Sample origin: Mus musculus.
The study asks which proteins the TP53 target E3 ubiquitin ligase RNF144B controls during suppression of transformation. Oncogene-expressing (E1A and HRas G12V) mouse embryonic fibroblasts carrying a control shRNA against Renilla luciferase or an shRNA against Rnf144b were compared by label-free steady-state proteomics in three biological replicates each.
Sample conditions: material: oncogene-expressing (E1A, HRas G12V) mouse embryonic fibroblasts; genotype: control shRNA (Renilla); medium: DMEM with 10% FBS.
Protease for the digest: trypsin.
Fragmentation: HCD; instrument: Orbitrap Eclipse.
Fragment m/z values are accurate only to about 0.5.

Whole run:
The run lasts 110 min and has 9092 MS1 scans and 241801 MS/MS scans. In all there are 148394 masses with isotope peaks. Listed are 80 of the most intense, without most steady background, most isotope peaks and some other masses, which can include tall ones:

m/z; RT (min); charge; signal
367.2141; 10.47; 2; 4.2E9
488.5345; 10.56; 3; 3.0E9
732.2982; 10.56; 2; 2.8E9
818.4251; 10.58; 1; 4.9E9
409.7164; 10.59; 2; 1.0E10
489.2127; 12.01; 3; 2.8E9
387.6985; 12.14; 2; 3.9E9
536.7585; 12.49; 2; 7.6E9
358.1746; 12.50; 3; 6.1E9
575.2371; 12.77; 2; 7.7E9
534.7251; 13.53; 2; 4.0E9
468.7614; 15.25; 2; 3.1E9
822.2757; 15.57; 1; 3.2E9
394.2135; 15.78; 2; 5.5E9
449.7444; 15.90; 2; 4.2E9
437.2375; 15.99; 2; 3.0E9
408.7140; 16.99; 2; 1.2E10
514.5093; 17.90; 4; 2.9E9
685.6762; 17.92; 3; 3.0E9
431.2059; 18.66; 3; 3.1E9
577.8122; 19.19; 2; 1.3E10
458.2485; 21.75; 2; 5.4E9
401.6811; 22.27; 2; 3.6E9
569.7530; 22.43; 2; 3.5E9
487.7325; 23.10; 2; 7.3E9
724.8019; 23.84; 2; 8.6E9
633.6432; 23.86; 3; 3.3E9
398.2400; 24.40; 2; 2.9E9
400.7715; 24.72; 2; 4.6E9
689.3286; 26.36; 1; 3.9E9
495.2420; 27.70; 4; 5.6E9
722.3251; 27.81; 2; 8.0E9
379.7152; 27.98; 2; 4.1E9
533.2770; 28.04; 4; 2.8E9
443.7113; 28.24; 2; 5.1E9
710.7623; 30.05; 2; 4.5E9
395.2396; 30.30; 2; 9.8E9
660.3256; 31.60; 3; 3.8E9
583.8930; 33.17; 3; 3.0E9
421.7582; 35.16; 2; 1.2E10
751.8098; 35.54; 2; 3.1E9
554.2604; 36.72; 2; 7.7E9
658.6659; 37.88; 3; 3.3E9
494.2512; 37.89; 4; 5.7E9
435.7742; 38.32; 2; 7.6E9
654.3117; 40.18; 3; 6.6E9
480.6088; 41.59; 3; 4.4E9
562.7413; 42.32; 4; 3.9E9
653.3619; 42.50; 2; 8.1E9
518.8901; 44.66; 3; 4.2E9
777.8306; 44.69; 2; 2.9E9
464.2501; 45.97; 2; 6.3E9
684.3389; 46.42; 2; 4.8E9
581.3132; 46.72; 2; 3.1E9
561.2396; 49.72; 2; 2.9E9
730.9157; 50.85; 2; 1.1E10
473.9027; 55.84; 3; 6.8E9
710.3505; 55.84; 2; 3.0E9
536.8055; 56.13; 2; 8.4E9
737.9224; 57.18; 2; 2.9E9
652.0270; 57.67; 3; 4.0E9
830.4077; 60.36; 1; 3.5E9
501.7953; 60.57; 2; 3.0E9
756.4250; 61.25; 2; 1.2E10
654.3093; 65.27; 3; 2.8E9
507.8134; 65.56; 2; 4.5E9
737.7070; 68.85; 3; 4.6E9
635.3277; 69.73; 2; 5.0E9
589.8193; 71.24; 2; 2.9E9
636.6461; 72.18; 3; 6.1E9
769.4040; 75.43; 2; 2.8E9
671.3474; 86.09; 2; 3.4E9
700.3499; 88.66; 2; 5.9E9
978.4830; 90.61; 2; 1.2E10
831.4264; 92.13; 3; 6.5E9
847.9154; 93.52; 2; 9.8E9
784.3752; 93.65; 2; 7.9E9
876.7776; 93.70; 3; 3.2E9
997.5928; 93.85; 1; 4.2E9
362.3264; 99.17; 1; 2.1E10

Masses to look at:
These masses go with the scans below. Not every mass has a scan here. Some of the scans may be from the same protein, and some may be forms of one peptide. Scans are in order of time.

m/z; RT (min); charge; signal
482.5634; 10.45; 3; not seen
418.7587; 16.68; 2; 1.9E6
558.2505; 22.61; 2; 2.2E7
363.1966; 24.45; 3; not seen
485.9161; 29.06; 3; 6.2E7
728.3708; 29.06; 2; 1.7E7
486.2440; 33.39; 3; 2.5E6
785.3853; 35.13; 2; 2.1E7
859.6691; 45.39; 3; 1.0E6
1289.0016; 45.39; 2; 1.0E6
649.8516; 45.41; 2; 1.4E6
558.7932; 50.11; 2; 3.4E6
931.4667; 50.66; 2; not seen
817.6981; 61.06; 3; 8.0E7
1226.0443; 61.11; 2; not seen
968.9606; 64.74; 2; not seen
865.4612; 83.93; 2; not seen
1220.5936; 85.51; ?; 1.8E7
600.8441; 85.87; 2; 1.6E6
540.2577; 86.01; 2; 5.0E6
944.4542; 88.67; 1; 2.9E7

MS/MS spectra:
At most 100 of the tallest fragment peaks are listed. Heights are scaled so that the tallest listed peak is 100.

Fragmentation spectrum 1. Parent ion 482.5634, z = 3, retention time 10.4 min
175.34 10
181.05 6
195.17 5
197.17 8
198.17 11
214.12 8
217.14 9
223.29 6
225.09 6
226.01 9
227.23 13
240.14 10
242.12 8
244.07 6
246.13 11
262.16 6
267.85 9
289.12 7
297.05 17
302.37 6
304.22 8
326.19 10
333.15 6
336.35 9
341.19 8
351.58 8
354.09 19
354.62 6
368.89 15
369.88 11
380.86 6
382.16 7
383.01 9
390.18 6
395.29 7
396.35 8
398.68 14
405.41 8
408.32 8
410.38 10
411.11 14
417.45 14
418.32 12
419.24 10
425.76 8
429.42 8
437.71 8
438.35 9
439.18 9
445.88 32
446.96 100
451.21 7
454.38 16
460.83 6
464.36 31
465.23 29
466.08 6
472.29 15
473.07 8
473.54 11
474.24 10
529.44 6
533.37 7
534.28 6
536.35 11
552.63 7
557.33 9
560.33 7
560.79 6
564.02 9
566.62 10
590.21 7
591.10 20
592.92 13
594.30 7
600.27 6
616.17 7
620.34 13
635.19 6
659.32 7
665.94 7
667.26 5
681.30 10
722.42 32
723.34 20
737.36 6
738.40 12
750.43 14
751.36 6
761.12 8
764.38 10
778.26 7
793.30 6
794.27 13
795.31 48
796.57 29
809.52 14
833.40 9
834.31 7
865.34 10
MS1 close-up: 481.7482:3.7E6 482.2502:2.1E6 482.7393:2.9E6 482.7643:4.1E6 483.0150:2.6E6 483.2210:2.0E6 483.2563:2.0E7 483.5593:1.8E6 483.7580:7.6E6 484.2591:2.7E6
Annotation: 262.16 is y2+; 390.18 is y3+; 620.34 is y5+; 764.38 is y7+; 383.01 is y7++; 446.96 is y9++; 560.79 is y11++; 197.17 is b2+; 326.19 is b3+; 439.18 is b4+; 464.36 is b10++; 592.92 is b12++; 536.35 is b5-H2O+
Best hit: VPELDGAGSTEQDK
Posterior probability: 99%
Protein: Ral GTPase-activating protein subunit alpha-2 (Ralgapa2, A3KGS3)

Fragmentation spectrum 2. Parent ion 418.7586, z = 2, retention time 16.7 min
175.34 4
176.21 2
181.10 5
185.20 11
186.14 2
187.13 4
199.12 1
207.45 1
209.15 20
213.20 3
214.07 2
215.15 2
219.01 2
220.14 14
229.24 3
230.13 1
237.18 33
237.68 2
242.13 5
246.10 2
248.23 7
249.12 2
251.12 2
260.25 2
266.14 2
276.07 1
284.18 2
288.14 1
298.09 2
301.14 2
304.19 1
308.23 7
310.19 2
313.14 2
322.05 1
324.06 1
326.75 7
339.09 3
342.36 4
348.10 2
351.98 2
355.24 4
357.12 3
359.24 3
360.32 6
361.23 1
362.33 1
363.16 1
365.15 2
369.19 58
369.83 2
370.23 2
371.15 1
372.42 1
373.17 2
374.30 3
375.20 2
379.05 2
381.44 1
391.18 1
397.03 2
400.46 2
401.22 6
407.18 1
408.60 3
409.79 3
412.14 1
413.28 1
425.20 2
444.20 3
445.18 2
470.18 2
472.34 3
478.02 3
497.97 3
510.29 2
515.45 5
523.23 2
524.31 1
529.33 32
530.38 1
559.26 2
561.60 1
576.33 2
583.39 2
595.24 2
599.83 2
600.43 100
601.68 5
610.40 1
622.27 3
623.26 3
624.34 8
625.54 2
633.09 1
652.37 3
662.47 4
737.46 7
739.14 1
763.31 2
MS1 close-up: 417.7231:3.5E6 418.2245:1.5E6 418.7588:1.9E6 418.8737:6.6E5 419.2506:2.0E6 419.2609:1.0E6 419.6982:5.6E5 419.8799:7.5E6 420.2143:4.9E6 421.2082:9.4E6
Annotation: 246.10 is y2+; 359.24 is y3+; 472.34 is y4+; 529.33 is y5+; 600.43 is y6+; 737.46 is y7+; 369.19 is y7++; 237.18 is b2+; 308.23 is b3+; 365.15 is b4+; 662.47 is b7+; 220.14 is b2-NH3+; 209.15 is a2+; 530.38 is y5+ M+1
Best hit: VHAGILAR
Posterior probability: 99%
Protein: Bifunctional purine biosynthesis protein ATIC (Atic, Q9CWJ9)

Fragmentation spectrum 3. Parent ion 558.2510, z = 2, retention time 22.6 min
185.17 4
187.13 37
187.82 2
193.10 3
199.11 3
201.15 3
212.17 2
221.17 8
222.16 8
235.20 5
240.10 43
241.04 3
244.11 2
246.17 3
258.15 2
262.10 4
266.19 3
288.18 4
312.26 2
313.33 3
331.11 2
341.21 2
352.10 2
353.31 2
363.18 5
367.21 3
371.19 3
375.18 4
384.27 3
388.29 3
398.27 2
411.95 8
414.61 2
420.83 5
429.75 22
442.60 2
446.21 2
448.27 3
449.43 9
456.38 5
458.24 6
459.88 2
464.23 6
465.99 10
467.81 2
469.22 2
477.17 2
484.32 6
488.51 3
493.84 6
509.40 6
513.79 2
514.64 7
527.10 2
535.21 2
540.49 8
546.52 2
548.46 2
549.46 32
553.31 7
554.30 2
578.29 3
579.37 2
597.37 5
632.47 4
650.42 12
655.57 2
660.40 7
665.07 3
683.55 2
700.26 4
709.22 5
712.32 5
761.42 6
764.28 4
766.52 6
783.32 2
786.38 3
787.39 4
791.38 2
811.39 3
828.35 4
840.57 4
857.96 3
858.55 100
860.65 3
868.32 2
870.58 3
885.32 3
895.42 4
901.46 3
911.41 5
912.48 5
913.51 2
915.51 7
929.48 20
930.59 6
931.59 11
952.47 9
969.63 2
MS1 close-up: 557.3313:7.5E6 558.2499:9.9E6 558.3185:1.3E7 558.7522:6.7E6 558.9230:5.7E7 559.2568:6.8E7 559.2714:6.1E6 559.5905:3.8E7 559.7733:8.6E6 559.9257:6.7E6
Annotation: 187.13 is y2+; 288.18 is y3+; 553.31 is y5+; 650.42 is y6+; 895.42 is y8+; 952.47 is y9+; 221.17 is b2+; 352.10 is b3+; 700.26 is b6+; 828.35 is b7+; 929.48 is b8+; 811.39 is b7-NH3+; 911.41 is b8-H2O+; 193.10 is a2+; 549.46 is parent-H2O++; 554.30 is y5+ M+1; 930.59 is b8+ M+1
Best hit: YGMNPHQTPA
Posterior probability: 99%
Protein: Bifunctional purine biosynthesis protein ATIC (Atic, Q9CWJ9)

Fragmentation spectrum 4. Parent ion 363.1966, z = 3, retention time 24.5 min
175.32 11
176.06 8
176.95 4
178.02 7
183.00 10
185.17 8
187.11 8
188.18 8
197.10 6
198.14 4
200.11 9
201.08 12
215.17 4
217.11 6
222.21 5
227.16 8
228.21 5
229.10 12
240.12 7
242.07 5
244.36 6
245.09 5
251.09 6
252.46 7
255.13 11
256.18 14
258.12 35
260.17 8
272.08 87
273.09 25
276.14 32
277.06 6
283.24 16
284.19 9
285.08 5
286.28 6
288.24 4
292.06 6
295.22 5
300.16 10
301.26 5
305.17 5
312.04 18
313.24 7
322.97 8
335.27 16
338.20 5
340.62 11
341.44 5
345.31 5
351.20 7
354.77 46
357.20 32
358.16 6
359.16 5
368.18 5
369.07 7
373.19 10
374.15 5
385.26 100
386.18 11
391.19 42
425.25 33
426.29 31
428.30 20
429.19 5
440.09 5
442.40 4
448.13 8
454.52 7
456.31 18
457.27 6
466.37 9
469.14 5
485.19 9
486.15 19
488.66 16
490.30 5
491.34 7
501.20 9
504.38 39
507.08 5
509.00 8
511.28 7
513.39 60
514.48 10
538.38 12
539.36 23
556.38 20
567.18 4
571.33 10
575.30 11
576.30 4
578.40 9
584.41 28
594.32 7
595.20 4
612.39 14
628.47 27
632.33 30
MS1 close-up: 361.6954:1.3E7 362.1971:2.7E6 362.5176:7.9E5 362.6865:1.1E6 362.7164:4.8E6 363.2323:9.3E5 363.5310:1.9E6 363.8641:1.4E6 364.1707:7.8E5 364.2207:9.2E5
Annotation: 276.14 is y2+; 391.19 is y3+; 504.38 is y4+; 575.30 is y5+; 632.33 is y6+; 466.37 is y9++; 272.08 is b2+; 385.26 is b3+; 456.31 is b4+; 513.39 is b5+; 584.41 is b6+; 373.19 is y3-H2O+; 255.13 is b2-NH3+; 428.30 is a4+; 386.18 is b3+ M+1; 514.48 is b5+ M+1; 576.30 is y5+ M+1
Best hit: RDLAGALDEK
Posterior probability: 99%
Protein: ADP-ribosylation factor-like protein 8A (Arl8a, Q8VEH3)

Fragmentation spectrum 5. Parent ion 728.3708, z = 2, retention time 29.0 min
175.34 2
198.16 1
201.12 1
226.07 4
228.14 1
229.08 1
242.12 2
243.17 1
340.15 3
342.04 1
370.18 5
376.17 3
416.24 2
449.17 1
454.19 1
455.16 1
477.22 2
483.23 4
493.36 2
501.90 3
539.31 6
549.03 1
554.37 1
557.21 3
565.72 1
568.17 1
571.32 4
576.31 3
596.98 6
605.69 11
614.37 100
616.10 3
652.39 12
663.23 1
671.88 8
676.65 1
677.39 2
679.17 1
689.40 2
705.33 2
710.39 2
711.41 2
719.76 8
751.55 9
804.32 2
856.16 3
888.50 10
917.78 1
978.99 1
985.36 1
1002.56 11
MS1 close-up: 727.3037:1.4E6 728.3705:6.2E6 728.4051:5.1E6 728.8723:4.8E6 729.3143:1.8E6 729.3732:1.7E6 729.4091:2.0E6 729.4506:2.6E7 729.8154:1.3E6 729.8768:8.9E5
Annotation: 175.34 is y1+; 376.17 is y3+; 539.31 is y4+; 652.39 is y5+; 751.55 is y6+; 888.50 is y7+; 1002.56 is y8+; 501.90 is y8++; 614.37 is y10++; 671.88 is y11++; 705.33 is b6+; 804.32 is b7+; 677.39 is a6+
Best hit: LDPQNHVLYSNR
Posterior probability: 99%
Protein: Stress-induced-phosphoprotein 1 (Stip1, Q60864)

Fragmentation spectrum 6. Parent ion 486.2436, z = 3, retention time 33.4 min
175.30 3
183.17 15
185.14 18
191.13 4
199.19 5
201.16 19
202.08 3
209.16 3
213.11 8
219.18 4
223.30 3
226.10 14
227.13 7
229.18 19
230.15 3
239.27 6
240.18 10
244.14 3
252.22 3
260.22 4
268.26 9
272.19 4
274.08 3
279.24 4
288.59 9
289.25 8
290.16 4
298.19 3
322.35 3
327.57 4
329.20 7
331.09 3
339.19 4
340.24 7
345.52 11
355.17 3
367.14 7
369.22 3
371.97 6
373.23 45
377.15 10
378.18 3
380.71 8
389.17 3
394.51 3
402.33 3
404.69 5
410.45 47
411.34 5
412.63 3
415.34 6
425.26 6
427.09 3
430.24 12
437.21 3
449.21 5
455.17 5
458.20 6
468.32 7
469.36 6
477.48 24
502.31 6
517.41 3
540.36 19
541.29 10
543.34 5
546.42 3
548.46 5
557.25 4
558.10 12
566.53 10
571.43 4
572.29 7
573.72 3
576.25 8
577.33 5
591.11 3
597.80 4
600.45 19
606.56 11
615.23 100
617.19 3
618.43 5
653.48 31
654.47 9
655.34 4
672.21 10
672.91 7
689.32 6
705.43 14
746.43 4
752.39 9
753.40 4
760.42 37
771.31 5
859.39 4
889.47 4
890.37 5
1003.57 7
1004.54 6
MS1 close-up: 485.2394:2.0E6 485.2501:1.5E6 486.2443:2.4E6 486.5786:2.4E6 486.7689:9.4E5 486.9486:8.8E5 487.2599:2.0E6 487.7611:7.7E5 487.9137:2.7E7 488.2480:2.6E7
Relative to scan 5, the neutral mass is about 0.98 Da heavier. Recurring here: that scan's b6+, y1+ and y11++.
Annotation: 175.30 is y1+; 377.15 is y3+; 540.36 is y4+; 653.48 is y5+; 752.39 is y6+; 889.47 is y7+; 1003.57 is y8+; 566.53 is y9++; 615.23 is y10++; 410.45 is y10+++; 672.21 is y11++; 229.18 is b2+; 705.43 is b6+; 201.16 is a2+; 378.18 is y3+ M+1; 654.47 is y5+ M+1; 753.40 is y6+ M+1
Best hit: LDPQNHVLYSN[Deamidated]R
Posterior probability: 95%
Protein: Stress-induced-phosphoprotein 1 (Stip1, Q60864)

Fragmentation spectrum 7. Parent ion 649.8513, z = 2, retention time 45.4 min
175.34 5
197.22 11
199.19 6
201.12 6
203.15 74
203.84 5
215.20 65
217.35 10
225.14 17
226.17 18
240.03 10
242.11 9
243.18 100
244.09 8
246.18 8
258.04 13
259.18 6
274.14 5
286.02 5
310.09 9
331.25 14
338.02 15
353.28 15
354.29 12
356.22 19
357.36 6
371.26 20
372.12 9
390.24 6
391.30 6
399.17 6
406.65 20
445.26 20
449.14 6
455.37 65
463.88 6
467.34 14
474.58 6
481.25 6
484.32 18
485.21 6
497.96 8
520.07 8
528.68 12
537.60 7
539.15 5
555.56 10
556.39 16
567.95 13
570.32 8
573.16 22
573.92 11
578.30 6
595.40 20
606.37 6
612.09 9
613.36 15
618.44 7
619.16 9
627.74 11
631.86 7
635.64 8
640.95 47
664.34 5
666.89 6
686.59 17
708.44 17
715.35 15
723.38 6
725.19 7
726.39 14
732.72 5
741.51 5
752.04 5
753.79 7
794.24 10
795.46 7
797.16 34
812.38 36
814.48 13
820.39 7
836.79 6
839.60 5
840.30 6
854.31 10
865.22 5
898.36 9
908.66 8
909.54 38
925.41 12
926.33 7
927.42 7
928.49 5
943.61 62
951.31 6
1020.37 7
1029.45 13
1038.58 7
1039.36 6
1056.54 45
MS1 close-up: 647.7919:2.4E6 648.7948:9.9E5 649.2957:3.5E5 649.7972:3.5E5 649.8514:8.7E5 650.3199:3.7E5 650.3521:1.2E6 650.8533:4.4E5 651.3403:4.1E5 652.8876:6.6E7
Annotation: 203.15 is y2+; 331.25 is y3+; 445.26 is y4+; 814.48 is y7+; 943.61 is y8+; 1056.54 is y9+; 243.18 is b2+; 356.22 is b3+; 613.36 is b5+; 726.39 is b6+; 1038.58 is y9-H2O+; 225.14 is b2-H2O+; 467.34 is b4-H2O+; 595.40 is b5-H2O+; 708.44 is b6-H2O+; 215.20 is a2+; 640.95 is parent-H2O++; 357.36 is b3+ M+1
Best hit: ELIEQLQNKPS
Posterior probability: 99%
Protein: Stress-induced-phosphoprotein 1 (Stip1, Q60864)

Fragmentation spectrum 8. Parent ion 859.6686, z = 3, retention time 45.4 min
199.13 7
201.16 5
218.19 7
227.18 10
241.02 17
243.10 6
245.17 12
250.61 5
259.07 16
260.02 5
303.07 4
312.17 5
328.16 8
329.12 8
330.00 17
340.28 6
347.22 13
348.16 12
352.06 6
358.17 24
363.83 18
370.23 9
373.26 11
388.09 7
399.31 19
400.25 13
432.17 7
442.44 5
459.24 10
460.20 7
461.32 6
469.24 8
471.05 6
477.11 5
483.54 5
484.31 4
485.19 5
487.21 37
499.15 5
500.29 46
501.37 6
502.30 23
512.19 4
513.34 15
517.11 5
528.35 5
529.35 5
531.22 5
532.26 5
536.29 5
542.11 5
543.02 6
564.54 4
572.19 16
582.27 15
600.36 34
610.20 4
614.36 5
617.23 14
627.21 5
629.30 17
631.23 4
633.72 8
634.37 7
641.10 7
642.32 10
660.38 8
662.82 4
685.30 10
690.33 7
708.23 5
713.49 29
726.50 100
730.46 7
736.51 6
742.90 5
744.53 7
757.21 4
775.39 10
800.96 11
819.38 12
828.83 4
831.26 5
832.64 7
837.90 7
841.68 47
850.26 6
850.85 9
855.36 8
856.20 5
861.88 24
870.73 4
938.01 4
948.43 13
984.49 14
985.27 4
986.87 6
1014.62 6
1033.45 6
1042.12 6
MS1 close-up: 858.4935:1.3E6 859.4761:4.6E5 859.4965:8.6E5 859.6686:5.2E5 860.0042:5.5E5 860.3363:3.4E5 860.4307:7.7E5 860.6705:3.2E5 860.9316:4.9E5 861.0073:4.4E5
Annotation: 500.29 is y4+; 629.30 is y5+; 726.50 is y6+; 363.83 is y6++; 984.49 is y8+; 303.07 is b3+; 432.17 is b4+; 690.33 is b6+; 819.38 is b7+; 948.43 is b8+; 861.88 is b14++; 501.37 is y4+ M+1
Best hit: AC[Carbamidomethyl]AEEEEEEEEEEEEPEPERV
Posterior probability: 99%
Protein: Methyl-CpG-binding domain protein 3 (Mbd3, Q9Z2D8)

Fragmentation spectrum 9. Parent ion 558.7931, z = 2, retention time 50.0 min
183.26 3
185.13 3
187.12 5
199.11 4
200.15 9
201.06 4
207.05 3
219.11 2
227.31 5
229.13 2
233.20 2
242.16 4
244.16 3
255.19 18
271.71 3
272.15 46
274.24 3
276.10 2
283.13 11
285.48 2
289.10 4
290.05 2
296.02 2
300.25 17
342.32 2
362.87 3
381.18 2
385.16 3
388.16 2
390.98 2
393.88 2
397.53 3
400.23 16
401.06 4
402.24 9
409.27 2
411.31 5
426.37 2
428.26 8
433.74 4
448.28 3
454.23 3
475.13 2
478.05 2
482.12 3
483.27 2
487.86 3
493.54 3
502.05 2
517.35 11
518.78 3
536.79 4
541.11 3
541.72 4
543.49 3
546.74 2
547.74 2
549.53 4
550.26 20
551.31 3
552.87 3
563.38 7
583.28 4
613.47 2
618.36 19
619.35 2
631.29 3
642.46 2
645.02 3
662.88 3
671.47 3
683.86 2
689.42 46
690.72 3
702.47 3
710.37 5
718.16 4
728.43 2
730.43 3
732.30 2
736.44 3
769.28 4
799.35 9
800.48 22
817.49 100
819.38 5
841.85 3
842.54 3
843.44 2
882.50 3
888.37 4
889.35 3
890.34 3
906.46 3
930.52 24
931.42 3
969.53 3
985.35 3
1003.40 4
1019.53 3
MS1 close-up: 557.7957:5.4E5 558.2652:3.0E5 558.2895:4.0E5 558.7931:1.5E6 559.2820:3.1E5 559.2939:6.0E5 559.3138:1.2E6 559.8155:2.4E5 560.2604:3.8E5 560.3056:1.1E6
Annotation: 402.24 is y3+; 517.35 is y4+; 618.36 is y5+; 689.42 is y6+; 817.49 is y7+; 930.52 is y8+; 300.25 is b2+; 428.26 is b3+; 799.35 is y7-H2O+; 283.13 is b2-NH3+; 411.31 is b3-NH3+; 583.28 is b5-NH3+; 272.15 is a2+; 400.23 is a3+; 800.48 is a7+ or y7-NH3+; 619.35 is y5+ M+1; 931.42 is y8+ M+1
Best hit: WLQATDLNR
Posterior probability: 99%
Protein: E3 ubiquitin-protein ligase UBR2 (Ubr2, Q6WKZ8)

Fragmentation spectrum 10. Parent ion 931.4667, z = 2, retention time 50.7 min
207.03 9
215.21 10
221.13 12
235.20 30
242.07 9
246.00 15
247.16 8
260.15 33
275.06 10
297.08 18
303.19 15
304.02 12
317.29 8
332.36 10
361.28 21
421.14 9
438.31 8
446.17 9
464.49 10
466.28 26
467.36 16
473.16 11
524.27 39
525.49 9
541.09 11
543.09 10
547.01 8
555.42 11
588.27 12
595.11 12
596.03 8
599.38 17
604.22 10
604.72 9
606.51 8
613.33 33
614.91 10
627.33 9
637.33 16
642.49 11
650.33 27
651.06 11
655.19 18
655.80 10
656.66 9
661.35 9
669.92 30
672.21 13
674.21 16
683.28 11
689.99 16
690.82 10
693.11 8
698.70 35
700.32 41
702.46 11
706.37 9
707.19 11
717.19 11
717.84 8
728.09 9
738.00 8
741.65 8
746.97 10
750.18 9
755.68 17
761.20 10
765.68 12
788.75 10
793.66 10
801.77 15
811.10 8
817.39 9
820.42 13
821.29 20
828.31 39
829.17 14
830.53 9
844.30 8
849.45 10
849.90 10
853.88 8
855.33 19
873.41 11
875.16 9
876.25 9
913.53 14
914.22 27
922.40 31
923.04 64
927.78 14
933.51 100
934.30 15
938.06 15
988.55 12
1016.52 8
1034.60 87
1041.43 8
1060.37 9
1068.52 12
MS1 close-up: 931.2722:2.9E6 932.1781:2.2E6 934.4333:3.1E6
Relative to scan 3, the neutral mass is about 746.43 Da heavier. The peaks in common include that scan's b2+, b6+ and b7+. Shifted by that mass: that scan's y2+ to 933.51 (y8+ here), y3+ to 1034.60 (y9+ here).
Annotation: 260.15 is y2+; 361.28 is y3+; 524.27 is y4+; 637.33 is y5+; 933.51 is y8+; 1034.60 is y9+; 698.70 is y12++; 221.13 is b2+; 466.28 is b4+; 700.32 is b6+; 828.31 is b7+; 613.33 is b11++; 1016.52 is y9-H2O+; 683.28 is b6-NH3+; 922.40 is parent-H2O++; 829.17 is b7+ M+1
Best hit: YGMNPHQTPAQLYTLK
Posterior probability: 99%
Protein: Bifunctional purine biosynthesis protein ATIC (Atic, Q9CWJ9)

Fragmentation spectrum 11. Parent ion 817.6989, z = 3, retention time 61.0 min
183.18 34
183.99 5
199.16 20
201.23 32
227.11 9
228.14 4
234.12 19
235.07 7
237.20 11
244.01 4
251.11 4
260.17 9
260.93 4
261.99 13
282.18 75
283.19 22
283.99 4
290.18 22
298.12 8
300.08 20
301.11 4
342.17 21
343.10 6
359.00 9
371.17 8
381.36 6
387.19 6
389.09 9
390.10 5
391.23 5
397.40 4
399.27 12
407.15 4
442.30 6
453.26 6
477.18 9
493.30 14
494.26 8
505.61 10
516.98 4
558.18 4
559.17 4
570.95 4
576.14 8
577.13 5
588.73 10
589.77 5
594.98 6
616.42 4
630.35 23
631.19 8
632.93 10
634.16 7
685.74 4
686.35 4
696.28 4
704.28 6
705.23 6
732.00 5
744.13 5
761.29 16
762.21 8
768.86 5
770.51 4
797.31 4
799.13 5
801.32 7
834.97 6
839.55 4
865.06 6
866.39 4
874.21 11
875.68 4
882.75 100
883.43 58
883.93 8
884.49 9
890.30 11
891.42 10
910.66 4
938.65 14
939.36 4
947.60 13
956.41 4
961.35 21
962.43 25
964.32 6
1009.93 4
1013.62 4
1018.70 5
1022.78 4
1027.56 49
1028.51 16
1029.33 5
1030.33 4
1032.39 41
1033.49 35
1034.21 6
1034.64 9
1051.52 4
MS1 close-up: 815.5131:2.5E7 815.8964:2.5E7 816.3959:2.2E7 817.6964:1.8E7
Annotation: 234.12 is y2+; 493.30 is y5+; 761.29 is y7+; 890.30 is y8+; 961.35 is y9+; 1032.39 is y10+; 882.75 is y17++; 588.73 is y17+++; 201.23 is b2+; 300.08 is b3+; 399.27 is b4+; 559.17 is b5+; 183.18 is b2-H2O+; 282.18 is b3-H2O+; 630.35 is y6+ or y13++; 762.21 is y7+ M+1
Best hit: VTVVC[Carbamidomethyl]EPEDYAGVAAEMHGSDSK
Posterior probability: 99%
Protein: Bifunctional purine biosynthesis protein ATIC (Atic, Q9CWJ9)

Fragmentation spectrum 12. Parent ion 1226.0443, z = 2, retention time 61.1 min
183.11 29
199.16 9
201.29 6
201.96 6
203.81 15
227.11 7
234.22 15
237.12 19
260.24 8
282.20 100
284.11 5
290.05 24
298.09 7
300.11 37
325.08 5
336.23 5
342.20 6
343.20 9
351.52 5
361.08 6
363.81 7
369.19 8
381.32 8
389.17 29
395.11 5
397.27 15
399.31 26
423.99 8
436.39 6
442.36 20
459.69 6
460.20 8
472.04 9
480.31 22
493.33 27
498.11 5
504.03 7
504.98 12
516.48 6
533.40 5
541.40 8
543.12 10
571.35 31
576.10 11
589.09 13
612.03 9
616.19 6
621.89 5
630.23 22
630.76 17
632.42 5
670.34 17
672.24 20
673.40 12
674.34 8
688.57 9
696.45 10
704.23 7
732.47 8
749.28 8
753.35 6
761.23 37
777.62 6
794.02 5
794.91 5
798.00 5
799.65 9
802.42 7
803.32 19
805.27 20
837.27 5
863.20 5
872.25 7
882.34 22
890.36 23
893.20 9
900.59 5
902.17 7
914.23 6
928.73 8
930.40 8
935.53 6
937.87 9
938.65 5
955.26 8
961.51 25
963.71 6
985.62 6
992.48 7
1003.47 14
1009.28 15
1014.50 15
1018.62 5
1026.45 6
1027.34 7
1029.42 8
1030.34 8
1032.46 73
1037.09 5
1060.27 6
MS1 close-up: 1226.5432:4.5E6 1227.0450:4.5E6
Same neutral mass as scan 11, in a different charge state and at about the same time. Recurring here: that scan's b3+, b4+, y2+, y5+, y7+, y8+, y9+ and y10+.
Annotation: 234.22 is y2+; 436.39 is y4+; 493.33 is y5+; 630.23 is y6+; 761.23 is y7+; 890.36 is y8+; 961.51 is y9+; 1032.46 is y10+; 201.29 is b2+; 300.11 is b3+; 399.31 is b4+; 688.57 is b6+; 1029.42 is b9+; 1014.50 is y10-H2O+; 183.11 is b2-H2O+; 282.20 is b3-H2O+; 381.32 is b4-H2O+; 541.40 is b5-H2O+; 670.34 is b6-H2O+
Best hit: VTVVC[Carbamidomethyl]EPEDYAGVAAEMHGSDSK
Posterior probability: 99%
Protein: Bifunctional purine biosynthesis protein ATIC (Atic, Q9CWJ9)

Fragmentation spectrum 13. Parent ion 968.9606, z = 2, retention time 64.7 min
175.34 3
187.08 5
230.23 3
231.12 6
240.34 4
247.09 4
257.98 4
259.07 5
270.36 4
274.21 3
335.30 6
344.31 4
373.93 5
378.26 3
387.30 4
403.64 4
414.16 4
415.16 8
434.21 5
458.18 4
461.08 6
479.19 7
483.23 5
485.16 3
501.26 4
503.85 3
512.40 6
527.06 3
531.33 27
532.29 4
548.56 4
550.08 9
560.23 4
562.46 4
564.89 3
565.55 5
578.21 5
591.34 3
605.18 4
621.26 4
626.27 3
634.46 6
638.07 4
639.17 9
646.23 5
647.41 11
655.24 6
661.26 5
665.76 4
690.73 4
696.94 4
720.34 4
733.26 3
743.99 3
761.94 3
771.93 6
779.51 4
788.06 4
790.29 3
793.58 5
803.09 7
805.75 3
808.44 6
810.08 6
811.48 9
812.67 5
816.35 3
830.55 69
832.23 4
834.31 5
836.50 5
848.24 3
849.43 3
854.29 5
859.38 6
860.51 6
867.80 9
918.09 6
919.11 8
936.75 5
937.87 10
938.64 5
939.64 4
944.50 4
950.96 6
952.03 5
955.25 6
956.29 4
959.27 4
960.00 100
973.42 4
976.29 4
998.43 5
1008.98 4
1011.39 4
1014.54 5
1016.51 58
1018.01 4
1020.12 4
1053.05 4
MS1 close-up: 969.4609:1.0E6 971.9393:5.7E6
Annotation: 274.21 is y2+; 531.33 is y5+; 830.55 is y8+; 1016.51 is y10+; 259.07 is b2+; 479.19 is b4+; 578.21 is b5+; 808.44 is b7+; 461.08 is b4-H2O+; 560.23 is b5-H2O+; 661.26 is b6-H2O+; 790.29 is b7-H2O+; 231.12 is a2+; 960.00 is parent-H2O++; 532.29 is y5+ M+1
Best hit: EEYGVTELGEPSN[Deamidated]SAVVR
Posterior probability: 98%
Protein: Interferon-induced transmembrane protein 2 (Ifitm2, Q99J93)

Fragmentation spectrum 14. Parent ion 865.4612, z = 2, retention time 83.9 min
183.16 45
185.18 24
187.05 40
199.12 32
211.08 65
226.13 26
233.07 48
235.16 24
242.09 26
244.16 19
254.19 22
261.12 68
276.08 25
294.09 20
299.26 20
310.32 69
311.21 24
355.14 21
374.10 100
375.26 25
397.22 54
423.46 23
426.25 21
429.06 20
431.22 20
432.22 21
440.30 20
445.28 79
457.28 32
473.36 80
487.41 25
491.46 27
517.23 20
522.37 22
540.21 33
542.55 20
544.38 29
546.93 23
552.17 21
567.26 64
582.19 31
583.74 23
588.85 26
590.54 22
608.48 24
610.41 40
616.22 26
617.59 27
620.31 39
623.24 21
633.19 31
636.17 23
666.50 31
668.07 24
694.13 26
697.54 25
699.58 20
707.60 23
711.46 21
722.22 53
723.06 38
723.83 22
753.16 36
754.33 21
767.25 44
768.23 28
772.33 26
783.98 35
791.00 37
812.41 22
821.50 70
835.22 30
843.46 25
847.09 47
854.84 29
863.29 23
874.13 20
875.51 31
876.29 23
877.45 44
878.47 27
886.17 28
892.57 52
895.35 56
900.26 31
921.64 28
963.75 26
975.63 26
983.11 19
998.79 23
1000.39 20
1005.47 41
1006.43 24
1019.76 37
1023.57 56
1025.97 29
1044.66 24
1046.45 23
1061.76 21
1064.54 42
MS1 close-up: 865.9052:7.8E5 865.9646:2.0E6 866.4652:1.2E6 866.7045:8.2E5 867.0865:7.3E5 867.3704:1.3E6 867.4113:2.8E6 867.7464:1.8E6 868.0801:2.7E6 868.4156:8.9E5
Annotation: 567.26 is y5+; 666.50 is y6+; 767.25 is y7+; 895.35 is y8+; 1023.57 is y9+; 783.98 is y14++; 261.12 is b2+; 374.10 is b3+; 473.36 is b4+; 620.31 is b5+; 835.22 is b7+; 1064.54 is b9+; 242.09 is y2-H2O+; 1046.45 is b9-H2O+; 233.07 is a2+; 375.26 is b3+ M+1; 768.23 is y7+ M+1
Best hit: YPLVFSQQTVGSYLK
Posterior probability: 99%
Protein: Small subunit processome component 20 homolog (Utp20, Q5XG71)

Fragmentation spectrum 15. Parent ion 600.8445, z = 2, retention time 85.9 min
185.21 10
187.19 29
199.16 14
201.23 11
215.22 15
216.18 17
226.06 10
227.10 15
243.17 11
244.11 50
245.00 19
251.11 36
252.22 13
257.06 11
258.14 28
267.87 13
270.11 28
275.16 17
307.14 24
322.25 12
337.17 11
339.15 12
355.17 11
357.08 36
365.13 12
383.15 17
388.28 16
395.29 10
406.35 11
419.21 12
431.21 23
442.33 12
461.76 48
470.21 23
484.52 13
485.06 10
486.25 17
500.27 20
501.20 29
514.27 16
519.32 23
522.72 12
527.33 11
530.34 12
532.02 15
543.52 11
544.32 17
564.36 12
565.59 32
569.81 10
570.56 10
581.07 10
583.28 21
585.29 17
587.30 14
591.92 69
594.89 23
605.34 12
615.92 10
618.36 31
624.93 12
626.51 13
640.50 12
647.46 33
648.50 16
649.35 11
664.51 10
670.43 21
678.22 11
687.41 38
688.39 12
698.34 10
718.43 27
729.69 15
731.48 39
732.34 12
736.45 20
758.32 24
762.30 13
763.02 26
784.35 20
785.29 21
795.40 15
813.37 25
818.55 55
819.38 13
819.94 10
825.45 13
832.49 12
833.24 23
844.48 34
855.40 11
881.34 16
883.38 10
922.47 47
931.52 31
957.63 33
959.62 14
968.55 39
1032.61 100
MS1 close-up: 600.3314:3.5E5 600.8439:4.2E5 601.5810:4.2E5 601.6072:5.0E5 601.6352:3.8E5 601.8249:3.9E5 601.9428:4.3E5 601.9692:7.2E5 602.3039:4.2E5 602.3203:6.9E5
Annotation: 275.16 is y2+; 388.28 is y3+; 687.41 is y5+; 818.55 is y6+; 931.52 is y7+; 1032.61 is y8+; 270.11 is b3+; 383.15 is b4+; 514.27 is b5+; 813.37 is b7+; 258.14 is y2-NH3+; 365.13 is b4-H2O+; 795.40 is b7-H2O+; 355.17 is a4+; 591.92 is parent-H2O++; 688.39 is y5+ M+1; 819.38 is y6+ M+1
Best hit: PATLMWLIQK
Posterior probability: 99%
Protein: Small subunit processome component 20 homolog (Utp20, Q5XG71)

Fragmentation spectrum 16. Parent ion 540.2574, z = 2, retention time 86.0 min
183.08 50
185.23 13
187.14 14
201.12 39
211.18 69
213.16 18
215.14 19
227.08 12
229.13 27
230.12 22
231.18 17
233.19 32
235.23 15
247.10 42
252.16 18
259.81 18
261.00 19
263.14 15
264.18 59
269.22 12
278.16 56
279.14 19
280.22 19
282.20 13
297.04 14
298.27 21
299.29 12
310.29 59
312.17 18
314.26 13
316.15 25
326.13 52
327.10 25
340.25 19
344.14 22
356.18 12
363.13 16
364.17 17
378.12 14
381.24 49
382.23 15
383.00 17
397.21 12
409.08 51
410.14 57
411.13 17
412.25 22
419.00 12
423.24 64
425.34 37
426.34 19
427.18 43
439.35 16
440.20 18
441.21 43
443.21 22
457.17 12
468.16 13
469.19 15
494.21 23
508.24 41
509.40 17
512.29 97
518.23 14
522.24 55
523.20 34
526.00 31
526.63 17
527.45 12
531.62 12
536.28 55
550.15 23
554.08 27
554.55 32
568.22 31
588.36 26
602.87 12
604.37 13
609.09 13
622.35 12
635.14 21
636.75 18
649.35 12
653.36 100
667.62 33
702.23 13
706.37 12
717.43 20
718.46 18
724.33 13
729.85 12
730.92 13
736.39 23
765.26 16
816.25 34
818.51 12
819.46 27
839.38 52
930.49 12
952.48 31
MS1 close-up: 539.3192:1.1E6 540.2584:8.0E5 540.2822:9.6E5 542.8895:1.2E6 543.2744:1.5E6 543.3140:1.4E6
Annotation: 264.18 is y2+; 427.18 is y3+; 736.39 is y6+; 229.13 is b2+; 344.14 is b3+; 441.21 is b4+; 653.36 is b6+; 930.49 is b8+; 211.18 is b2-H2O+; 326.13 is b3-H2O+; 423.24 is b4-H2O+; 536.28 is b5-H2O+; 201.12 is a2+; 316.15 is a3+
Best hit: EVDPLVYNM
Posterior probability: 99%
Protein: 26S proteasome regulatory subunit 10B (Psmc6, P62334)

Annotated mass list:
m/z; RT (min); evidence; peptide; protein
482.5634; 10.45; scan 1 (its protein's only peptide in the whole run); VPELDGAGSTEQDK; Ralgapa2 (rests on one peptide)
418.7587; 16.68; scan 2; VHAGILAR; Atic
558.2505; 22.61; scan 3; YGMNPHQTPA; Atic
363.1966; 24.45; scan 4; RDLAGALDEK; Arl8a
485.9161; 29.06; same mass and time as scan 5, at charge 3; LDPQNHVLYSNR; Stip1
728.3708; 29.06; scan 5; LDPQNHVLYSNR; Stip1
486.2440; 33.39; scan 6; LDPQNHVLYSN[Deamidated]R; Stip1
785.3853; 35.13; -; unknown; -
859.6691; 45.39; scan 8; AC[Carbamidomethyl]AEEEEEEEEEEEEPEPERV; Mbd3
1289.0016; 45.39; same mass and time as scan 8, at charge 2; AC[Carbamidomethyl]AEEEEEEEEEEEEPEPERV; Mbd3
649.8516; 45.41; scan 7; ELIEQLQNKPS; Stip1
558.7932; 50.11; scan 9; WLQATDLNR; Ubr2
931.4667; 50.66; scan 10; YGMNPHQTPAQLYTLK; Atic
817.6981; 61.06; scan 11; VTVVC[Carbamidomethyl]EPEDYAGVAAEMHGSDSK; Atic
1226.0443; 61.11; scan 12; VTVVC[Carbamidomethyl]EPEDYAGVAAEMHGSDSK; Atic
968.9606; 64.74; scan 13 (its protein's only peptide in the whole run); EEYGVTELGEPSN[Deamidated]SAVVR; Ifitm2 (rests on one peptide)
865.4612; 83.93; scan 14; YPLVFSQQTVGSYLK; Utp20
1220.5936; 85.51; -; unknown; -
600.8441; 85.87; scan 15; PATLMWLIQK; Utp20
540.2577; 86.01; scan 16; EVDPLVYNM; Psmc6
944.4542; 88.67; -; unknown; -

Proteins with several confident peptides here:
- Scans 2, 3, 10, 11 and 12: 4 peptides of Bifunctional purine biosynthesis protein ATIC (Atic, Q9CWJ9). These scans cover residues 72-79, 142-164 and 208-223 of its 592 residues.
- Scans 5, 6 and 7: 2 peptides of Stress-induced-phosphoprotein 1 (Stip1, Q60864). These scans cover residues 33-44 and 154-164 of its 543 residues.
- Scans 14 and 15: 2 peptides of Small subunit processome component 20 homolog (Utp20, Q5XG71). These scans cover residues 467-481 and 2619-2628 of its 2788 residues.